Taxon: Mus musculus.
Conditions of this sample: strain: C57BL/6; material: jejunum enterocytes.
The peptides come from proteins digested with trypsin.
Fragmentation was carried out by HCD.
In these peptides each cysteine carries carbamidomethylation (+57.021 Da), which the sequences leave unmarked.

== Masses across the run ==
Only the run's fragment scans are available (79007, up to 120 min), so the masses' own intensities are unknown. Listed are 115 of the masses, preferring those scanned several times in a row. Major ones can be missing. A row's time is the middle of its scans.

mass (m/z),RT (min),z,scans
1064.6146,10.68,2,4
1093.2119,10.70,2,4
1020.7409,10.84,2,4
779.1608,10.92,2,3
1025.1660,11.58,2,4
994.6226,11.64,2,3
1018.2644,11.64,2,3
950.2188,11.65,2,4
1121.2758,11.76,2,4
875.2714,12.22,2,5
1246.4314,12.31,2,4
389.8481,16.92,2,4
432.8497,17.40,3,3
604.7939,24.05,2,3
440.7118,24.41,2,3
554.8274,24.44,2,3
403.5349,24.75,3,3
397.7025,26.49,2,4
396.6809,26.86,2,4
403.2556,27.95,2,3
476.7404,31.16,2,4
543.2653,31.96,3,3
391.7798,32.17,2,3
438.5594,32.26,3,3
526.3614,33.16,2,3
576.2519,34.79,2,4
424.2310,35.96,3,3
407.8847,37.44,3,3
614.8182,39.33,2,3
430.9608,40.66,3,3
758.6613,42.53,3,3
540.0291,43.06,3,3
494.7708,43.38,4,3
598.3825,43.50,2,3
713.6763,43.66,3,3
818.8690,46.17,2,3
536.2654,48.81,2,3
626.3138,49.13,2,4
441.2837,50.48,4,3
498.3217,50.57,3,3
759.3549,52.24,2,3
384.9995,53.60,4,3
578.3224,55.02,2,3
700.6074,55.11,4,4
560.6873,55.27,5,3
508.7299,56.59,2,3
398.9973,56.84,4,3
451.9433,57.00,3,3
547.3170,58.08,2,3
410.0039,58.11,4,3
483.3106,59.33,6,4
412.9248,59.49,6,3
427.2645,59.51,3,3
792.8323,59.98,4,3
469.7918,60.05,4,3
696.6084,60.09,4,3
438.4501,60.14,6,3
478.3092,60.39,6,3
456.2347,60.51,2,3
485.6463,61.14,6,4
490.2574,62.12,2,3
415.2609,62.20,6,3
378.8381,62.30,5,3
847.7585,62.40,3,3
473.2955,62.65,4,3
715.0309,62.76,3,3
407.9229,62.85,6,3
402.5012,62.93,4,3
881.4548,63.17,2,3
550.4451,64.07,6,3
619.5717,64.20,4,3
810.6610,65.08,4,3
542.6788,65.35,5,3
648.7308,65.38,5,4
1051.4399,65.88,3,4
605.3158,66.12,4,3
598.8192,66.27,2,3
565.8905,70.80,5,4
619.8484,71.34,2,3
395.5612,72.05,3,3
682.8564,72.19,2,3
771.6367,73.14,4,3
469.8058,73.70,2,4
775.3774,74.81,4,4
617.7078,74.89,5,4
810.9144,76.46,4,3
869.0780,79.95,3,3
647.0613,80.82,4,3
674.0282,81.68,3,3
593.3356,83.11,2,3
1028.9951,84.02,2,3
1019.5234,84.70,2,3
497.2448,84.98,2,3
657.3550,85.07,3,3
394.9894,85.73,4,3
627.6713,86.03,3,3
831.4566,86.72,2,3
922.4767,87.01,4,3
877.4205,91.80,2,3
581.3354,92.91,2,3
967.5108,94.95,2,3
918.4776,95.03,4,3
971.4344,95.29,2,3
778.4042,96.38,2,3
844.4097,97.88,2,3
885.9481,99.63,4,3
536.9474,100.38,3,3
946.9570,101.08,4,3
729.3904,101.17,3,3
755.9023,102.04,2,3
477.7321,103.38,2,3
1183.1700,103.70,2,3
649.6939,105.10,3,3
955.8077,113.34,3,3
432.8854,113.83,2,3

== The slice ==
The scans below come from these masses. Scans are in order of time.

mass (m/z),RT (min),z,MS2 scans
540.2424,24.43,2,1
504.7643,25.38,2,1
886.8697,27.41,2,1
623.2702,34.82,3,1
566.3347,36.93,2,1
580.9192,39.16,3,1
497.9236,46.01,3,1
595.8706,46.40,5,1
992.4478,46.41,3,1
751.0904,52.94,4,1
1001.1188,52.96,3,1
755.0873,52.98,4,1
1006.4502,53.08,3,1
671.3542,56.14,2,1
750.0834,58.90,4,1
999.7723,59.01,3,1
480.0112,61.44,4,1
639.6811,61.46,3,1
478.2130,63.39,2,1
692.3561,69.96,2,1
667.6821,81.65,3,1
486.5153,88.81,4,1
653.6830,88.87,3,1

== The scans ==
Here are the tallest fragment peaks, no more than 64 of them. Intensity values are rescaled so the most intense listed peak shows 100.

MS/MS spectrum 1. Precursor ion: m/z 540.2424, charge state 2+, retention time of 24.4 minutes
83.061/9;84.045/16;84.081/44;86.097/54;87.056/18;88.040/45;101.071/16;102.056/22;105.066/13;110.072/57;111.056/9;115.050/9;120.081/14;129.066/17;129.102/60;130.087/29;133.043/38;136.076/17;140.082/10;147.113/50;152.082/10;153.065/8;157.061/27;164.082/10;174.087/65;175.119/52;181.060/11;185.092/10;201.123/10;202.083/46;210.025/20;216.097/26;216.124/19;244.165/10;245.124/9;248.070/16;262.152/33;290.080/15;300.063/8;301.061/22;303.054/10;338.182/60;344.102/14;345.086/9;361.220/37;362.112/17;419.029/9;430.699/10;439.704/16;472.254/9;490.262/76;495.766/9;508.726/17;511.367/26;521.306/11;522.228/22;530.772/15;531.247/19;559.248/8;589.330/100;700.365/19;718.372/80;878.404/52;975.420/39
Fragment ions:
175.119 → y1+ +R
262.152 → y2+ +S
361.220 → y3+ +V
490.262 → y4+ +E
589.330 → y5+ +V
718.372 → y6+ +E
878.404 → y7+ +C
439.704 → y7++
202.083 → b2+ +NS
362.112 → b3+ +C
245.124 → y2-NH3+
472.254 → y4-H2O+
700.365 → y6-H2O+
430.699 → y7-H2O++
344.102 → b3-H2O+
345.086 → b3-NH3+
87.056 → a1+
174.087 → a2+
248.070 → int. SC
290.080 → int. CE
84.045 → imm E-H2O
102.056 → imm E
133.043 → imm C(cam)
Match: NSCEVEVSR
Match confidence: 99%

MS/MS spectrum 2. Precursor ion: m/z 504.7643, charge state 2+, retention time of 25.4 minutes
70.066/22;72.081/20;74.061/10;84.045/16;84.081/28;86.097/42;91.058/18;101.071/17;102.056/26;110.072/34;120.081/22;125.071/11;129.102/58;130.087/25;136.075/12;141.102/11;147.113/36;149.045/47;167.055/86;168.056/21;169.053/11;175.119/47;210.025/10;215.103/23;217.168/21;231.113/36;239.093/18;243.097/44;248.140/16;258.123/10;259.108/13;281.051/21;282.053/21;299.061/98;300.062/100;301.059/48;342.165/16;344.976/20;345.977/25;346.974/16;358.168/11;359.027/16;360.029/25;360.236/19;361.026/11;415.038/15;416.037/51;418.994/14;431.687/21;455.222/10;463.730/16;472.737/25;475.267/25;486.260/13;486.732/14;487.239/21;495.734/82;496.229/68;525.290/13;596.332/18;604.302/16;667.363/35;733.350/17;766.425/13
Fragment ions:
175.119 → y1+ +R
525.290 → y5+
596.332 → y6+ +A
667.363 → y7+ +A
766.425 → y8+ +V
243.097 → b2+ +(+42.01)-AE
342.165 → b3+ +V
215.103 → a2+
72.081 → imm V
84.045 → imm E-H2O
102.056 → imm E
110.072 → imm H
Match: (+42.01)-AEVAAAAAHR
Match confidence: 30%

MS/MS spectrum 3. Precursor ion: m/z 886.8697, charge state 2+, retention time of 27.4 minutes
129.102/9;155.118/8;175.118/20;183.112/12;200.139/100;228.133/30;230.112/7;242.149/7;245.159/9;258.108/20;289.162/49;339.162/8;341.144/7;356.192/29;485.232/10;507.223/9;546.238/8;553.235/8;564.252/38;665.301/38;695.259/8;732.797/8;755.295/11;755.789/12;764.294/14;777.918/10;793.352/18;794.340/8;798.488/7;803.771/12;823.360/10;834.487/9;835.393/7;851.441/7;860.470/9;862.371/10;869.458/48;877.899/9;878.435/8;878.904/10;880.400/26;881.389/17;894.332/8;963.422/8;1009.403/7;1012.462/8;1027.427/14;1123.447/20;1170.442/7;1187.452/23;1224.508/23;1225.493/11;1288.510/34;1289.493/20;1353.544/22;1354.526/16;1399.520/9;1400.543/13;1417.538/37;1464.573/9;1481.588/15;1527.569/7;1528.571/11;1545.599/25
Fragment ions:
175.118 → y1+ +R
289.162 → y2+ +N
507.223 → y3+ +W(+31.99)
564.252 → y4+ +G
665.301 → y5+ +T
793.352 → y6+ +Q
880.400 → y7+ +S
1027.427 → y8+ +M(+15.99)
1187.452 → y9+ +C
1288.510 → y10+ +T
1417.538 → y11+ +E
1545.599 → y12+ +Q
228.133 → b2+ +NI
356.192 → b3+ +Q
485.232 → b4+ +E
546.238 → y4-H2O+
862.371 → y7-H2O+
963.422 → y8-CH4SO+
1009.403 → y8-H2O+
1170.442 → y9-NH3+
1224.508 → y10-CH4SO+
1353.544 → y11-CH4SO+
1399.520 → y11-H2O+
1400.543 → y11-NH3+
1527.569 → y12-H2O+
1528.571 → y12-NH3+
764.294 → y12-H2O++
339.162 → b3-NH3+
200.139 → a2+
230.112 → int. QT
242.149 → int. IQ
258.108 → int. QE
Match: NIQETCM(+15.99)SQTGW(+31.99)NR
Match confidence: 90%

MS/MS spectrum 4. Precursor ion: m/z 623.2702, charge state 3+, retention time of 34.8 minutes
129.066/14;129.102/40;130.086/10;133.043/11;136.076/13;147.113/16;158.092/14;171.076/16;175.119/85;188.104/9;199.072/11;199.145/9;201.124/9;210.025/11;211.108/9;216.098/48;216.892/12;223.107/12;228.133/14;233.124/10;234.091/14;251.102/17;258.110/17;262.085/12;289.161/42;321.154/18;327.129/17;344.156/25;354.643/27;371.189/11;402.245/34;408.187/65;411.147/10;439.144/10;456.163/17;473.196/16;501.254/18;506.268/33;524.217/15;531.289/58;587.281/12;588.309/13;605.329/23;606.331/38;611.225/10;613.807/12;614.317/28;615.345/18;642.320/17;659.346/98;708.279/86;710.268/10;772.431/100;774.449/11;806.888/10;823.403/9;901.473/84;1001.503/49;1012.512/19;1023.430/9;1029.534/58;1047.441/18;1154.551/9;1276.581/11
Fragment ions:
147.113 → y1+ +K
611.225 → y5+
708.279 → y6+ +P
354.643 → y6++
1023.430 → y9+ +SDI
262.085 → b2+ +CT
1047.441 → b10+
524.217 → b10++
129.102 → y1-H2O+
130.086 → y1-NH3+
133.043 → a1+
234.091 → a2+
Match: CTSDKPGVSDIPCCSGK
Match confidence: 90%

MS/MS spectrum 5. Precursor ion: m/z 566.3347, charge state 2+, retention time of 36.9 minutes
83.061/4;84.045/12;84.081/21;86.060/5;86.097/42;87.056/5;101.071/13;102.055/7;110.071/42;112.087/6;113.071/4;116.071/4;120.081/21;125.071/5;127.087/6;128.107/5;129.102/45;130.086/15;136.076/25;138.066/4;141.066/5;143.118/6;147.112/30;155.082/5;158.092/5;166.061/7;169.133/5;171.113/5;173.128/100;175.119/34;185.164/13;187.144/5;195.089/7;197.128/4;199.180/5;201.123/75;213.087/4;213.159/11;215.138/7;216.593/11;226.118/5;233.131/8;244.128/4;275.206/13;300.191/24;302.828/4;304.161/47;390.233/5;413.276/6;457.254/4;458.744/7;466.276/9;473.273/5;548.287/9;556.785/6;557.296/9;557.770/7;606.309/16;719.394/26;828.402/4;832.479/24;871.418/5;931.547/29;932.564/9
Fragment ions:
147.112 → y1+ +K
275.206 → y2+ +K
390.233 → y3+ +D
606.309 → y5+ +TD
719.394 → y6+ +L
832.479 → y7+ +L
931.547 → y8+ +V
466.276 → y8++
201.123 → b2+ +TV
300.191 → b3+ +V
413.276 → b4+ +L
129.102 → y1-H2O+
130.086 → y1-NH3+
173.128 → a2+
185.164 → int. VL-CO
187.144 → int. LT-CO
197.128 → int. LT-H2O
213.159 → int. VL
215.138 → int. LT
244.128 → int. DK
84.081 → imm K-NH3
86.097 → imm L/I
Match: TVVLLTDDKK
Match confidence: 99%

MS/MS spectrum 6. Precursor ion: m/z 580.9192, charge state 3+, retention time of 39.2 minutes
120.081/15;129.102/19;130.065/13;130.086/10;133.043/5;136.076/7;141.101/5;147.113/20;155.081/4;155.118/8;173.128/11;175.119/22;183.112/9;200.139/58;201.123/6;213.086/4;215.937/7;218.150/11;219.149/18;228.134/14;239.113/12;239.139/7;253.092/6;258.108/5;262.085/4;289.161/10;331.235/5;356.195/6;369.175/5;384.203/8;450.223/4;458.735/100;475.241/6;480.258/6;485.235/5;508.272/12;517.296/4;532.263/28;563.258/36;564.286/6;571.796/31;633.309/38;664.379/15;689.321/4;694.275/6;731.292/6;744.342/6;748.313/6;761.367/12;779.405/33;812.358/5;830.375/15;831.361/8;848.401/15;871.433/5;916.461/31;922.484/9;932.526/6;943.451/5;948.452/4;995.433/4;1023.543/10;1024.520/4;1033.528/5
Relative to scan 3, the neutral mass is about 31.99 Da lighter. Shared peaks include scan 3's b2+, b3+, b4+, y1+ and y2+. Moved by the same mass: scan 3's y3+ to 475.241, y4+ to 532.263, y5+ to 633.309, y6+ to 761.367, y7+ to 848.401.
Fragment ions:
175.119 → y1+ +R
289.161 → y2+ +N
475.241 → y3+ +W
532.263 → y4+ +G
633.309 → y5+ +T
761.367 → y6+ +Q
848.401 → y7+ +S
995.433 → y8+ +M(+15.99)
228.134 → b2+ +NI
356.195 → b3+ +Q
485.235 → b4+ +E
744.342 → y6-NH3+
748.313 → y12-H2O++
200.139 → a2+
133.043 → imm C(cam)
Match: NIQETCM(+15.99)SQTGWNR
Match confidence: 99%

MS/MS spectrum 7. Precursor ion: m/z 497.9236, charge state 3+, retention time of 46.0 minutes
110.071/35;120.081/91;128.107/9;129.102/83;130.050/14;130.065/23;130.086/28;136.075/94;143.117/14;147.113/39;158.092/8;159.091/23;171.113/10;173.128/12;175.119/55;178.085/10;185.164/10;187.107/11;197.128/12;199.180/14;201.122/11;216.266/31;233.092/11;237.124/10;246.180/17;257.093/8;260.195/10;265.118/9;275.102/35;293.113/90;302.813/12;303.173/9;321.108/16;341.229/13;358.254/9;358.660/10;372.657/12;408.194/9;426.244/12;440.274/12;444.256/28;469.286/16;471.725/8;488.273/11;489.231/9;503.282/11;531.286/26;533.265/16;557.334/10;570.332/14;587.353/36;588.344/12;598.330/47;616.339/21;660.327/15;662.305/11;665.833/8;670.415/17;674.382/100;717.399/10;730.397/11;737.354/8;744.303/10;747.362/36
Fragment ions:
175.119 → y1+ +R
531.286 → y4+ +LNE
660.327 → y5+ +E
747.362 → y6+ +S
341.229 → b3+ +RAL
469.286 → b4+ +Q
598.330 → b5+ +E
158.092 → y1-NH3+
570.332 → a5+
120.081 → imm F
Match: RALQEFSELNER
Match confidence: 99%

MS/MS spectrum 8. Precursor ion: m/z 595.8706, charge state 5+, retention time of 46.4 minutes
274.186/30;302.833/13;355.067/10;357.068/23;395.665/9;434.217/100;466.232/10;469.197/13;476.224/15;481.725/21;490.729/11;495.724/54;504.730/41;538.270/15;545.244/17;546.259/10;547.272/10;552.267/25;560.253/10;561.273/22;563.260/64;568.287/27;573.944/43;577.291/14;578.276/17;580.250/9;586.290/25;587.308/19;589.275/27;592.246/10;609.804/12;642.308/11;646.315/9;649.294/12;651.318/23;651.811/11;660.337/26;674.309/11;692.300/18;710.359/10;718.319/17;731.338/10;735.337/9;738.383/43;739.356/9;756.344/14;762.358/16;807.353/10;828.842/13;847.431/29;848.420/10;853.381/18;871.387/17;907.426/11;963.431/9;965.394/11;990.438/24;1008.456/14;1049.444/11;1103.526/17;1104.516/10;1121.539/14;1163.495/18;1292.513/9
Fragment ions:
274.186 → y2+ +VR
434.217 → y3+ +C
563.260 → y4+ +E
692.300 → y5+ +E
828.842 → y14++
871.387 → b8+
1008.456 → b9+ +H
504.730 → b9++
1121.539 → b10+ +L
561.273 → b10++
609.804 → b11++ +P
545.244 → y4-H2O+
476.224 → b5-H2O+
853.381 → b8-H2O+
990.438 → b9-H2O+
495.724 → b9-H2O++
1103.526 → b10-H2O+
552.267 → b10-H2O++
651.318 → b12-H2O++
Match: EGGHIVYDHLPTPSSPHESENEECVR
Match confidence: 90%

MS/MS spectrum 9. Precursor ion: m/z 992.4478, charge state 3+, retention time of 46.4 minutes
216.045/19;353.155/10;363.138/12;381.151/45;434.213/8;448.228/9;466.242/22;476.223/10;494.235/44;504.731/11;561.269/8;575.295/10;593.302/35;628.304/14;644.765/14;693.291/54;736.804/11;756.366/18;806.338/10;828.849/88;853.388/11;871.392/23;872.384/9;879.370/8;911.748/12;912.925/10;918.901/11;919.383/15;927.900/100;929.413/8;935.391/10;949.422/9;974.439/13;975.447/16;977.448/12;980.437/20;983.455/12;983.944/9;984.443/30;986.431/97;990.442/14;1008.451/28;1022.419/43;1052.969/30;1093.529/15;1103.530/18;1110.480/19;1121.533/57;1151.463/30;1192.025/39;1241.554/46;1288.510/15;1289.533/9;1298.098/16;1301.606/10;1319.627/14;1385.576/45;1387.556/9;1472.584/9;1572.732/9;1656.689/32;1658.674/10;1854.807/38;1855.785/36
Same neutral mass as scan 8, in a different charge state and at about the same time. Shared peaks include that scan's b8+, b9+, b9++, b10+, b10++, y3+ and y14++.
Fragment ions:
434.213 → y3+ +CVR
806.338 → y6+ +NEE
935.391 → y7+ +E
1022.419 → y8+ +S
1151.463 → y9+ +E
1288.510 → y10+ +H
644.765 → y10++
1385.576 → y11+ +P
693.291 → y11++
1472.584 → y12+ +S
736.804 → y12++
1656.689 → y14+ +PS
828.849 → y14++
879.370 → y15++ +T
1854.807 → y16+ +P
927.900 → y16++
984.443 → y17++ +L
1052.969 → y18++ +H
1110.480 → y19++ +D
1192.025 → y20++ +Y
1241.554 → y21++ +V
1298.098 → y22++ +I
381.151 → b4+
494.235 → b5+ +I
593.302 → b6+ +V
756.366 → b7+ +Y
871.392 → b8+ +D
1008.451 → b9+ +H
504.731 → b9++
1121.533 → b10+ +L
561.269 → b10++
1319.627 → b12+ +PT
912.925 → b17++
977.448 → b18++ +E
918.901 → y16-H2O++
919.383 → y16-NH3++
975.447 → y17-H2O++
363.138 → b4-H2O+
476.223 → b5-H2O+
575.295 → b6-H2O+
853.388 → b8-H2O+
990.442 → b9-H2O+
1103.530 → b10-H2O+
1301.606 → b12-H2O+
1572.732 → b15-H2O+
353.155 → a4+
466.242 → a5+
986.431 → precursor-H2O+++
Match: EGGHIVYDHLPTPSSPHESENEECVR
Match confidence: 99%

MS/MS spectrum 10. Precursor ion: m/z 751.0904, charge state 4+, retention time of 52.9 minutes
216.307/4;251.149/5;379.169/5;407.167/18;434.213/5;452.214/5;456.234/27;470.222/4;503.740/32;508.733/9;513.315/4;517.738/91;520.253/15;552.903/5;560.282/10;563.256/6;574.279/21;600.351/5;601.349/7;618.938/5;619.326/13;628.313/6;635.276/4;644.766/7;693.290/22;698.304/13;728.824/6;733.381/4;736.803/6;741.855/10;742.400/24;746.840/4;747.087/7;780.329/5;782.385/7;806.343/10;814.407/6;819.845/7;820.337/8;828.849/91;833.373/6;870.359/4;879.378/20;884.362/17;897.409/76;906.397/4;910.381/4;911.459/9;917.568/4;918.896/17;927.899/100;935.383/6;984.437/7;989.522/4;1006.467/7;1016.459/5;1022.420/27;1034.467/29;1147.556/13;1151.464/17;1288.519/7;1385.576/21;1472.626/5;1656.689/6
Relative to scan 9, this peptide measures about 26.01 Da heavier. Recurring here: scan 9's y11+, y11++, y12++, y14+, y14++, y15++, y16++ and y17++. Shifted by that mass: scan 9's b4+ to 407.167, b5+ to 520.253, b6+ to 619.326, b7+ to 782.385, b8+ to 897.409.
Fragment ions:
434.213 → y3+ +CVR
563.256 → y4+ +E
806.343 → y6+ +NE
935.383 → y7+ +E
1022.420 → y8+ +S
1151.464 → y9+ +E
1288.519 → y10+ +H
644.766 → y10++
1385.576 → y11+ +P
693.290 → y11++
1472.626 → y12+ +S
736.803 → y12++
780.329 → y13++ +S
1656.689 → y14+ +P
828.849 → y14++
552.903 → y14+++
879.378 → y15++ +T
927.899 → y16++ +P
618.938 → y16+++
984.437 → y17++ +L
407.167 → b4+
520.253 → b5+ +I
619.326 → b6+ +V
782.385 → b7+ +Y
897.409 → b8+ +D
1034.467 → b9+ +H
517.738 → b9++
1147.556 → b10+ +L
574.279 → b10++
819.845 → y14-H2O++
820.337 → y14-NH3++
870.359 → y15-H2O++
918.896 → y16-H2O++
1016.459 → b9-H2O+
508.733 → b9-H2O++
379.169 → a4+
1006.467 → a9+
746.840 → precursor-NH3++++
251.149 → int. HI
470.222 → int. PTPSS
635.276 → int. PSSPHE
747.087 → precursor-NH3++++ iso1
Match: (+26.02)-EGGHIVYDHLPTPSSPHESENEECVR
Match confidence: 90%

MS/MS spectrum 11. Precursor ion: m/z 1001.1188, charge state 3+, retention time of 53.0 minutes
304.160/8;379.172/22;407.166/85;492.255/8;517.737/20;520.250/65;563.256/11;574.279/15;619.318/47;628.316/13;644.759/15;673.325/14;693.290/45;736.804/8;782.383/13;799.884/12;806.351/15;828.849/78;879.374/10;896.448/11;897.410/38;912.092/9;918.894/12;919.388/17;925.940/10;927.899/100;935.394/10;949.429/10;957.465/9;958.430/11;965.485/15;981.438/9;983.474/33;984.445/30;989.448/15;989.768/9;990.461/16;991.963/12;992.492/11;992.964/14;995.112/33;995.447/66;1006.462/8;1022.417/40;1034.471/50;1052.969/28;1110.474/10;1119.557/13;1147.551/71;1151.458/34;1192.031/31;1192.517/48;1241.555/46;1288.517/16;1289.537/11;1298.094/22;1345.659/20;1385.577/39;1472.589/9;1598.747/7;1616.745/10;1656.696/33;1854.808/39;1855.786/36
Same neutral mass as scan 10, at another charge and at about the same time. Recurring here: that scan's y11+, y11++, y12++, y14+, y14++, y15++, y16++ and y17++.
Fragment ions:
563.256 → y4+
806.351 → y6+ +NE
935.394 → y7+ +E
1022.417 → y8+ +S
1151.458 → y9+ +E
1288.517 → y10+ +H
644.759 → y10++
1385.577 → y11+ +P
693.290 → y11++
1472.589 → y12+ +S
736.804 → y12++
1656.696 → y14+ +PS
828.849 → y14++
879.374 → y15++ +T
1854.808 → y16+ +P
927.899 → y16++
984.445 → y17++ +L
1052.969 → y18++ +H
1110.474 → y19++ +D
1192.031 → y20++ +Y
1241.555 → y21++ +V
1298.094 → y22++ +I
949.429 → y25+++ +GGH
407.166 → b4+
520.250 → b5+ +I
619.318 → b6+ +V
782.383 → b7+ +Y
897.410 → b8+ +D
1034.471 → b9+ +H
517.737 → b9++
1147.551 → b10+ +L
574.279 → b10++
1345.659 → b12+ +PT
673.325 → b12++
1616.745 → b15+ +PSS
925.940 → b17++ +PH
990.461 → b18++ +E
918.894 → y16-H2O++
919.388 → y16-NH3++
1598.747 → b15-H2O+
799.884 → b15-H2O++
379.172 → a4+
492.255 → a5+
1119.557 → a10+
995.112 → precursor-H2O+++
995.447 → precursor-NH3+++
Match: (+26.02)-EGGHIVYDHLPTPSSPHESENEECVR
Match confidence: 70%

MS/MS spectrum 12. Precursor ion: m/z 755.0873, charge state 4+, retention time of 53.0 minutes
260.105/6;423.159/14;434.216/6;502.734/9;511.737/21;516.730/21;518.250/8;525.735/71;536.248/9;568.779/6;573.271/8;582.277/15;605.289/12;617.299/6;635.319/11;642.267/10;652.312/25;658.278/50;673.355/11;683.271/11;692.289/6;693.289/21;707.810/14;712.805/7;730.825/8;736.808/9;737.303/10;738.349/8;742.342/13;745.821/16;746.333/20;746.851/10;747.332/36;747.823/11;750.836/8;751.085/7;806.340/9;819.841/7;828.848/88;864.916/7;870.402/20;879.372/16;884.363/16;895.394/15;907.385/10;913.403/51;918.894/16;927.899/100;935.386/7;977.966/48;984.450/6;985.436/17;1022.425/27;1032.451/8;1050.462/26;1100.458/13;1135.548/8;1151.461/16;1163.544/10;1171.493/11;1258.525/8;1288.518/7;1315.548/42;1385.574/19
Compared with scan 9, the neutral mass is about 42.00 Da heavier. The peaks in common include that scan's y10+, y11+, y11++, y12++, y14++, y15++, y16++ and y17++. Moved by the same mass, divided by the ion's charge: that scan's b4+ to 423.159, b8+ to 913.403, b9+ to 1050.462, b9++ to 525.735, b10+ to 1163.544.
Fragment ions:
434.216 → y3+ +CVR
806.340 → y6+ +NEE
935.386 → y7+ +E
1022.425 → y8+ +S
1151.461 → y9+ +E
1288.518 → y10+ +H
1385.574 → y11+ +P
693.289 → y11++
736.808 → y12++ +S
828.848 → y14++ +PS
879.372 → y15++ +T
927.899 → y16++ +P
984.450 → y17++ +L
423.159 → b4+
536.248 → b5+ +I
635.319 → b6+ +V
913.403 → b8+ +YD
1050.462 → b9+ +H
525.735 → b9++
1163.544 → b10+ +L
582.277 → b10++
819.841 → y14-H2O++
918.894 → y16-H2O++
617.299 → b6-H2O+
895.394 → b8-H2O+
1032.451 → b9-H2O+
516.730 → b9-H2O++
573.271 → b10-H2O++
1135.548 → a10+
750.836 → precursor-NH3++++
260.105 → int. CV
737.303 → y12++ iso1
751.085 → precursor-NH3++++ iso1
Match: (+42.01)-EGGHIVYDHLPTPSSPHESENEECVR
Match confidence: 80%

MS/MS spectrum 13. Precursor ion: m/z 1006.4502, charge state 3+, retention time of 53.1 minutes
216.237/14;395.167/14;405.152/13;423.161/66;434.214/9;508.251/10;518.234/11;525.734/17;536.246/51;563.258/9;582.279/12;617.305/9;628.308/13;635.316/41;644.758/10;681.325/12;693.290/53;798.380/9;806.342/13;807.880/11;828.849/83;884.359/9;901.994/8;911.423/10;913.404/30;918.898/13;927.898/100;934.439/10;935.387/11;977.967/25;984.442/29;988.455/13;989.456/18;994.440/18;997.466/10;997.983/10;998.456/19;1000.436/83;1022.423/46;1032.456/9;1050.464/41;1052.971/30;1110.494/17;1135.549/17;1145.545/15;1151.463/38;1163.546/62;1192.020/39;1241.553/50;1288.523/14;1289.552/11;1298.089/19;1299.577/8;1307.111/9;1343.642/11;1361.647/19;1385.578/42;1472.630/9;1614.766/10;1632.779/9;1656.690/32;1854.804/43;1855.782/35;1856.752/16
Compared with scan 9, the neutral mass is about 42.01 Da heavier. Recurring here: that scan's y16+, y16++, y17++, y18++, y19++, y20++, y21++ and y22++. Shifted by that mass: that scan's b4+ to 423.161, b5+ to 536.246, b6+ to 635.316, b7+ to 798.380, b8+ to 913.404.
Fragment ions:
434.214 → y3+ +CVR
563.258 → y4+ +E
806.342 → y6+ +NE
935.387 → y7+ +E
1022.423 → y8+ +S
1151.463 → y9+ +E
1288.523 → y10+ +H
644.758 → y10++
1385.578 → y11+ +P
693.290 → y11++
1656.690 → y14+ +PSS
828.849 → y14++
1854.804 → y16+ +PT
927.898 → y16++
984.442 → y17++ +L
1052.971 → y18++ +H
1110.494 → y19++ +D
1192.020 → y20++ +Y
1241.553 → y21++ +V
1298.089 → y22++ +I
911.423 → y23+++ +H
423.161 → b4+
536.246 → b5+ +I
635.316 → b6+ +V
798.380 → b7+ +Y
913.404 → b8+ +D
1050.464 → b9+ +H
525.734 → b9++
1163.546 → b10+ +L
582.279 → b10++
1361.647 → b12+ +PT
681.325 → b12++
1632.779 → b15+ +PSS
998.456 → b18++ +PHE
395.167 → y6-NH3++
918.898 → y16-H2O++
405.152 → b4-H2O+
518.234 → b5-H2O+
617.305 → b6-H2O+
1032.456 → b9-H2O+
1145.545 → b10-H2O+
1343.642 → b12-H2O+
1614.766 → b15-H2O+
807.880 → b15-H2O++
989.456 → b18-H2O++
508.251 → a5+
1135.549 → a10+
1000.436 → precursor-H2O+++
Match: (+42.01)-EGGHIVYDHLPTPSSPHESENEECVR
Match confidence: 60%

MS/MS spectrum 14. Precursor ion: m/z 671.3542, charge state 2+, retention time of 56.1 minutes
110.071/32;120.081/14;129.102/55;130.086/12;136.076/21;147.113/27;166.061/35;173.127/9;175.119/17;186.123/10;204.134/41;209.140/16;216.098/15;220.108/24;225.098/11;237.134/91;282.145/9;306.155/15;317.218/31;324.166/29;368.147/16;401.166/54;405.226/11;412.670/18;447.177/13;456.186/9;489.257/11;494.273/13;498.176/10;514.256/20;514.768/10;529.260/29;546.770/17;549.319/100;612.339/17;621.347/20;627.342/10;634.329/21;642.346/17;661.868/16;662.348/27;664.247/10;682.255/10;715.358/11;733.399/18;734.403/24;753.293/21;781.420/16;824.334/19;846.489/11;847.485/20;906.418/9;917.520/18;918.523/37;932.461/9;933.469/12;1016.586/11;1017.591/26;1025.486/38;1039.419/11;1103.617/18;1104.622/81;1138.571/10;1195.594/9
Fragment ions:
147.113 → y1+ +K
204.134 → y2+ +G
317.218 → y3+ +L
715.358 → y7+
549.319 → y10++ +LRL
514.256 → b4+
627.342 → b5+ +L
1025.486 → b9+
1138.571 → b10+ +L
1195.594 → b11+ +G
129.102 → y1-H2O+
130.086 → y1-NH3+
186.123 → y2-H2O+
662.348 → precursor-H2O++
Match: EDLRLPEGDLGK
Match confidence: 99%

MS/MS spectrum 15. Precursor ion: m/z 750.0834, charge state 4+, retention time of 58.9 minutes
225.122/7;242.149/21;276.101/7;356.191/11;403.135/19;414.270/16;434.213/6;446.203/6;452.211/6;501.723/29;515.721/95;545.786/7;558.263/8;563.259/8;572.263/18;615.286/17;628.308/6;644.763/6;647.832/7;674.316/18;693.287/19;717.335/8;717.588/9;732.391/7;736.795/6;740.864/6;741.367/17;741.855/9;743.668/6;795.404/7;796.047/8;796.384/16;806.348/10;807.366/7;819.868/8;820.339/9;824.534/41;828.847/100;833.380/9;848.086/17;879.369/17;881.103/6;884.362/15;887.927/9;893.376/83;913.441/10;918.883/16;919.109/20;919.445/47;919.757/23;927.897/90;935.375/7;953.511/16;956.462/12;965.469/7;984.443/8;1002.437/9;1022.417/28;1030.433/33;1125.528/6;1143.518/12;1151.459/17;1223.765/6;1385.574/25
Compared with scan 9, the neutral mass is about 21.98 Da heavier. Shared peaks include scan 9's y9+, y10++, y11+, y11++, y14++, y15++, y16++ and y17++. Moved by the same mass, divided by the ion's charge: scan 9's b4+ to 403.135, b6+ to 615.286, b8+ to 893.376, b9+ to 1030.433, b9++ to 515.721.
Fragment ions:
434.213 → y3+ +CVR
563.259 → y4+ +E
806.348 → y6+ +NE
1022.417 → y8+ +SE
1151.459 → y9+ +E
644.763 → y10++ +H
1385.574 → y11+ +P
693.287 → y11++
828.847 → y14++ +PSS
879.369 → y15++ +T
927.897 → y16++ +P
984.443 → y17++ +L
403.135 → b4+
615.286 → b6+ +IV
893.376 → b8+ +YD
1030.433 → b9+ +H
515.721 → b9++
1143.518 → b10+ +L
572.263 → b10++
820.339 → y14-NH3++
918.883 → y16-H2O++
1002.437 → a9+
Match: EGGHIVYDHLPTPSSPHESENEECVR plus a sodium ion in place of a proton (+21.982 Da), site not determined
Match confidence: 90%

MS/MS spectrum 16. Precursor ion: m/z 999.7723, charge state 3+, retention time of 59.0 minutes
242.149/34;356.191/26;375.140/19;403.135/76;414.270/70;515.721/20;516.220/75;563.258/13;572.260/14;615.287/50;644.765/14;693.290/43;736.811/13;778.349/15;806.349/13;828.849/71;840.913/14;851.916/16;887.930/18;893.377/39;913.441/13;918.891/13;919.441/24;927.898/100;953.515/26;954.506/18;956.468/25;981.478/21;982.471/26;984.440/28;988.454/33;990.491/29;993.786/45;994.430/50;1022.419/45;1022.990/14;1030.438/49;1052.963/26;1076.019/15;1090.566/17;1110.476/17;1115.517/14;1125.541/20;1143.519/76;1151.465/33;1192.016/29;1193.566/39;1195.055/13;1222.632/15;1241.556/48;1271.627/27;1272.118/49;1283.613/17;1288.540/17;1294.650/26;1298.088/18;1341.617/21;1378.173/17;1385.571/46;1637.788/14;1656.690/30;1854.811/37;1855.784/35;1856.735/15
The same neutral mass as scan 15, in a different charge state and at about the same time. Shared peaks include scan 15's y8+, y9+, y10++, y11+, y11++, y14++, y16++ and y17++.
Fragment ions:
563.258 → y4+
806.349 → y6+ +NE
1022.419 → y8+ +SE
1151.465 → y9+ +E
1288.540 → y10+ +H
644.765 → y10++
1385.571 → y11+ +P
693.290 → y11++
736.811 → y12++ +S
1656.690 → y14+ +PS
828.849 → y14++
1854.811 → y16+ +PT
927.898 → y16++
984.440 → y17++ +L
1052.963 → y18++ +H
1110.476 → y19++ +D
1192.016 → y20++ +Y
1241.556 → y21++ +V
1298.088 → y22++ +I
403.135 → b4+
516.220 → b5+ +I
615.287 → b6+ +V
778.349 → b7+ +Y
893.377 → b8+ +D
1030.438 → b9+ +H
515.721 → b9++
1143.519 → b10+ +L
572.260 → b10++
1341.617 → b12+ +PT
988.454 → b18++
918.891 → y16-H2O++
375.140 → a4+
1115.517 → a10+
Match: EGGHIVYDHLPTPSSPHESENEECVR with a sodium ion in place of a proton (+21.982 Da); the site is not settled
Match confidence: 90%

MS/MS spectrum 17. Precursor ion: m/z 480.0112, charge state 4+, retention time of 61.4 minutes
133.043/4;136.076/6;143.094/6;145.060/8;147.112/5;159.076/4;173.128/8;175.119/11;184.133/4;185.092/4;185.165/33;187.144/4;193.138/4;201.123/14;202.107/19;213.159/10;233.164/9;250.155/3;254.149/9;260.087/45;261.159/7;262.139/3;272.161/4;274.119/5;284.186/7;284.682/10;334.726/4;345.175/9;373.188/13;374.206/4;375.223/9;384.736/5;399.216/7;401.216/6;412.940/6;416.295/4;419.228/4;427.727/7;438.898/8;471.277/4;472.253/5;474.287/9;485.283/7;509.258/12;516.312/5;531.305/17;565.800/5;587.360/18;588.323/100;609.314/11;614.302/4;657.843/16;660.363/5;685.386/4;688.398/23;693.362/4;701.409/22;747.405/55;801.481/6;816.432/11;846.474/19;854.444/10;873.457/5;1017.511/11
Fragment ions:
175.119 → y1+ +R
416.295 → y3+ +IK
660.363 → y5+ +ED
399.216 → y6++ +H
854.444 → y7+ +G
427.727 → y7++
1017.511 → y8+ +Y
509.258 → y8++
565.800 → y9++ +I
609.314 → y10++ +S
657.843 → y11++ +P
438.898 → y11+++
693.362 → y12++ +A
261.159 → b2+ +IF
419.228 → b4+ +AS
401.216 → b4-H2O+
233.164 → a2+
254.149 → int. ASI-H2O
272.161 → int. ASI
136.076 → imm Y
Match: IFASIAPSIYGHEDIKR
Match confidence: 99%
Probably co-isolated: SGDIGGLWR/2 at m/z 480.75, with b2+ 145.060, b3+ 260.087, y4+ 531.305, y5+ 588.323, y6+ 701.409, y7+ 816.432, y8+ 873.457

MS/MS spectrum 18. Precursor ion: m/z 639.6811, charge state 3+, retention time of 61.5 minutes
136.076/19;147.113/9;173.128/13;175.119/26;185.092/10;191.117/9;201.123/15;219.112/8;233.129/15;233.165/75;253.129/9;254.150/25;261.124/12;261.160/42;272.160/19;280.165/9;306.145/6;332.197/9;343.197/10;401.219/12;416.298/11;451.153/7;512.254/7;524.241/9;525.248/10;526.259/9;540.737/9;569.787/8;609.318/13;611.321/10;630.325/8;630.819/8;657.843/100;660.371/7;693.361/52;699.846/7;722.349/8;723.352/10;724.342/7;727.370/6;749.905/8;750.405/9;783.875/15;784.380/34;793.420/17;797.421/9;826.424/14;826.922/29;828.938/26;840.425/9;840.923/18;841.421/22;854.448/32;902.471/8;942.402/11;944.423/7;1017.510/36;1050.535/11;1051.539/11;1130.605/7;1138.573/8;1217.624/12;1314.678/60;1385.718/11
Same neutral mass as scan 17, at another charge and at about the same time. Shared peaks include that scan's y1+, y3+, y5+, y7+, y8+, y10++, y11++ and y12++.
Fragment ions:
175.119 → y1+ +R
416.298 → y3+ +IK
660.371 → y5+ +ED
797.421 → y6+ +H
854.448 → y7+ +G
1017.510 → y8+ +Y
1130.605 → y9+ +I
1217.624 → y10+ +S
609.318 → y10++
1314.678 → y11+ +P
657.843 → y11++
1385.718 → y12+ +A
693.361 → y12++
749.905 → y13++ +I
793.420 → y14++ +S
828.938 → y15++ +A
902.471 → y16++ +F
261.160 → b2+ +IF
332.197 → b3+ +A
401.219 → b4-H2O+
233.165 → a2+
173.128 → int. SI-CO
185.092 → int. PS
191.117 → int. FA-CO
201.123 → int. SI
219.112 → int. FA
254.150 → int. ASI-H2O
272.160 → int. ASI
306.145 → int. FAS
343.197 → int. ASIA
136.076 → imm Y
750.405 → y13++ iso1
Match: IFASIAPSIYGHEDIKR
Match confidence: 99%

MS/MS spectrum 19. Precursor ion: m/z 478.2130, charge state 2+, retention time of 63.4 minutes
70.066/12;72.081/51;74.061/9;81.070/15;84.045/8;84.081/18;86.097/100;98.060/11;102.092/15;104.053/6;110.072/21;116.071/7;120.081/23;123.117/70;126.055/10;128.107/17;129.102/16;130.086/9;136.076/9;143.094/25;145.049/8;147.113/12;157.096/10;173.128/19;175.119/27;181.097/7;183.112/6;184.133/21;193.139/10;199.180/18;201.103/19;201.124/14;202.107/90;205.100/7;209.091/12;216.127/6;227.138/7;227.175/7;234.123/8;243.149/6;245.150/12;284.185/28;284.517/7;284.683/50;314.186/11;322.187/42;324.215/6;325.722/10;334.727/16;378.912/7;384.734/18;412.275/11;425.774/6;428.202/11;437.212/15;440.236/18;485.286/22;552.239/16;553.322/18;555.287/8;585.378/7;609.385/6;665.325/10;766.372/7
Fragment ions: none
Match: not identified

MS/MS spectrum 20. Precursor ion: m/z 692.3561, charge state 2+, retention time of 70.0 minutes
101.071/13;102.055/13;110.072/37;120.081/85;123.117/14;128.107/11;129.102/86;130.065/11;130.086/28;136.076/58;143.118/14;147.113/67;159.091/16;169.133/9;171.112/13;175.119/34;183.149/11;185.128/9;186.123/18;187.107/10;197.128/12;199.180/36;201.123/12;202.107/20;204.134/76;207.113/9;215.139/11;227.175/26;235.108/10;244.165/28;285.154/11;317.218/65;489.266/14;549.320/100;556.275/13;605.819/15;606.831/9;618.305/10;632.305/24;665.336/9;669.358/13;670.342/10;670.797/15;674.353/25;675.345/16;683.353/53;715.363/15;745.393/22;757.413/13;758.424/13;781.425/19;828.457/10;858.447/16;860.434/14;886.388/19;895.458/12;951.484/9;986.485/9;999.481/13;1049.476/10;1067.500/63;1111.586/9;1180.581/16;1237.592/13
Relative to scan 14, the neutral mass is about 42.00 Da heavier. Shared peaks include that scan's y1+, y2+, y3+, y7+ and y10++. Shifted by that mass: scan 14's b5+ to 669.358, b9+ to 1067.500, b10+ to 1180.581, b11+ to 1237.592.
Fragment ions:
147.113 → y1+ +K
204.134 → y2+ +G
317.218 → y3+ +L
489.266 → y5+ +GD
618.305 → y6+ +E
715.363 → y7+ +P
828.457 → y8+ +L
549.320 → y10++ +LR
606.831 → y11++ +D
556.275 → b4+
669.358 → b5+ +L
895.458 → b7+ +PE
1067.500 → b9+ +GD
1180.581 → b10+ +L
1237.592 → b11+ +G
129.102 → y1-H2O+
130.086 → y1-NH3+
186.123 → y2-H2O+
187.107 → y2-NH3+
1049.476 → b9-H2O+
683.353 → precursor-H2O++
102.055 → imm E
Match: (+42.01)-EDLRLPEGDLGK
Match confidence: 80%

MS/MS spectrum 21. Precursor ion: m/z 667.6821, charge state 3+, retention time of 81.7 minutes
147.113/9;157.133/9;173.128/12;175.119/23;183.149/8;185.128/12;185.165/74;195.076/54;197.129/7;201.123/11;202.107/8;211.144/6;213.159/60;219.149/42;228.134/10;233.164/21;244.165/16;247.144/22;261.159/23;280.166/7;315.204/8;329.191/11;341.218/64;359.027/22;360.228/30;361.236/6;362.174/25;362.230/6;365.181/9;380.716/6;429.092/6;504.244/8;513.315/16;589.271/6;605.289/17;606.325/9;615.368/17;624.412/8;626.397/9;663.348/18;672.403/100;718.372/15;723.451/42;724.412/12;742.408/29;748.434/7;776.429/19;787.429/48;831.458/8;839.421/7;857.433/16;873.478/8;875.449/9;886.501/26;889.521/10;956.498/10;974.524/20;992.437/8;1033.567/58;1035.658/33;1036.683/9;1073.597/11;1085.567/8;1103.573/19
Fragment ions:
175.119 → y1+ +R
329.191 → y3+ +PG
513.315 → y5+ +AL
626.397 → y6+ +L
723.451 → y7+ +P
362.230 → y7++
185.128 → b2+ +IA
157.133 → a2+
Match: IAAVESCFGASGQPLALPGR
Match confidence: 90%

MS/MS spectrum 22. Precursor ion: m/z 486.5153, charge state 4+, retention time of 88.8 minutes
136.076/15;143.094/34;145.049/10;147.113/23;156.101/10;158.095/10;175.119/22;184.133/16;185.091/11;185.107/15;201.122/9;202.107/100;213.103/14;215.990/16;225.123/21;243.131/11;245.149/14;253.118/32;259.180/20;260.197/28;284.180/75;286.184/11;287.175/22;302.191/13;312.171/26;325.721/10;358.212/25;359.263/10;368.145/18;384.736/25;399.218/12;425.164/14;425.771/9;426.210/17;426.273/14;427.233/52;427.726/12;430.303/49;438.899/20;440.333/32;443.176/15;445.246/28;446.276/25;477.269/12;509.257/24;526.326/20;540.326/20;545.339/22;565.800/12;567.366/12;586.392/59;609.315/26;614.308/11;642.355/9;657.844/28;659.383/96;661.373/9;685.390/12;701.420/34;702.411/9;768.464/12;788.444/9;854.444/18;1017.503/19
Compared with scan 18, the neutral mass is about 26.01 Da heavier. Recurring here: scan 18's y1+, y7+, y8+, y10++ and y11++. Moved by the same mass: that scan's b2+ to 287.175, b3+ to 358.212.
Fragment ions:
175.119 → y1+ +R
399.218 → y6++
854.444 → y7+ +G
427.726 → y7++
1017.503 → y8+ +Y
509.257 → y8++
565.800 → y9++ +I
609.315 → y10++ +S
657.844 → y11++ +P
438.899 → y11+++
287.175 → b2+ +(+26.02)-IF
358.212 → b3+ +A
445.246 → b4+ +S
158.095 → y1-NH3+
286.184 → y2-NH3+
427.233 → b4-H2O+
259.180 → a2+
136.076 → imm Y
Match: (+26.02)-IFASIAPSIYGHEDIKR
Match confidence: 85%

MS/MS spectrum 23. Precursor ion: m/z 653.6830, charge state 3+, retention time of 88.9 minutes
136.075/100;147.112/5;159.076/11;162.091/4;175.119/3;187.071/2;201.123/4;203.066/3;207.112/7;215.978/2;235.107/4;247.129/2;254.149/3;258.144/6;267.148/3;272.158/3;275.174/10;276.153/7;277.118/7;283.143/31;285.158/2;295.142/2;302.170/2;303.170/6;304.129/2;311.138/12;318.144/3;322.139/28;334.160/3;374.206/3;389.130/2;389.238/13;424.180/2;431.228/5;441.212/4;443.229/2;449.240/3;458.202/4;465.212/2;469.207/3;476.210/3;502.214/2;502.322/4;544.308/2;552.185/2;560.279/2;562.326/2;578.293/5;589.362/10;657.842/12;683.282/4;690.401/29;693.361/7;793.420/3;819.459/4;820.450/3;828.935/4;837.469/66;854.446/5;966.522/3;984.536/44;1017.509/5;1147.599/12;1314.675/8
Fragment ions:
175.119 → y1+ +R
854.446 → y7+
1017.509 → y8+ +Y
1314.675 → y11+ +PSI
657.842 → y11++
693.361 → y12++ +A
793.420 → y14++ +SI
828.935 → y15++ +A
303.170 → b2+ +(+42.01)-IF
374.206 → b3+ +A
285.158 → b2-H2O+
443.229 → b4-H2O+
275.174 → a2+
254.149 → int. ASI-H2O
272.158 → int. ASI
136.075 → imm Y
Match: (+42.01)-IFASIAPSIYGHEDIKR
Match confidence: 35%

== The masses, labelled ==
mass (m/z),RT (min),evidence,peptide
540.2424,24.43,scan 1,NSCEVEVSR
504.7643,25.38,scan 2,(+42.01)-AEVAAAAAHR (only a guess)
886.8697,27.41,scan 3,NIQETCM(+15.99)SQTGW(+31.99)NR
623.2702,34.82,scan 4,CTSDKPGVSDIPCCSGK
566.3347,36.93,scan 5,TVVLLTDDKK
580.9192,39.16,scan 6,NIQETCM(+15.99)SQTGWNR
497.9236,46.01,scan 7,RALQEFSELNER
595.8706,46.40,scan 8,EGGHIVYDHLPTPSSPHESENEECVR
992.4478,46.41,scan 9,EGGHIVYDHLPTPSSPHESENEECVR
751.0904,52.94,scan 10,(+26.02)-EGGHIVYDHLPTPSSPHESENEECVR
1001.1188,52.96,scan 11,(+26.02)-EGGHIVYDHLPTPSSPHESENEECVR (uncertain)
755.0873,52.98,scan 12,(+42.01)-EGGHIVYDHLPTPSSPHESENEECVR (uncertain)
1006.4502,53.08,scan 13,(+42.01)-EGGHIVYDHLPTPSSPHESENEECVR (uncertain)
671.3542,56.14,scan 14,EDLRLPEGDLGK
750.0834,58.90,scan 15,EGGHIVYDHLPTPSSPHESENEECVR with a sodium ion in place of a proton (+21.982 Da); the site is not settled
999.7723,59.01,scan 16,"EGGHIVYDHLPTPSSPHESENEECVR plus a sodium ion in place of a proton (+21.982 Da), site not determined"
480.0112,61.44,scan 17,IFASIAPSIYGHEDIKR
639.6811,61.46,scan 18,IFASIAPSIYGHEDIKR
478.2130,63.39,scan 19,unknown
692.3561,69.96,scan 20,(+42.01)-EDLRLPEGDLGK (uncertain)
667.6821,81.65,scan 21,IAAVESCFGASGQPLALPGR
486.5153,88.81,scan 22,(+26.02)-IFASIAPSIYGHEDIKR
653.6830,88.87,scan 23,(+42.01)-IFASIAPSIYGHEDIKR (only a guess)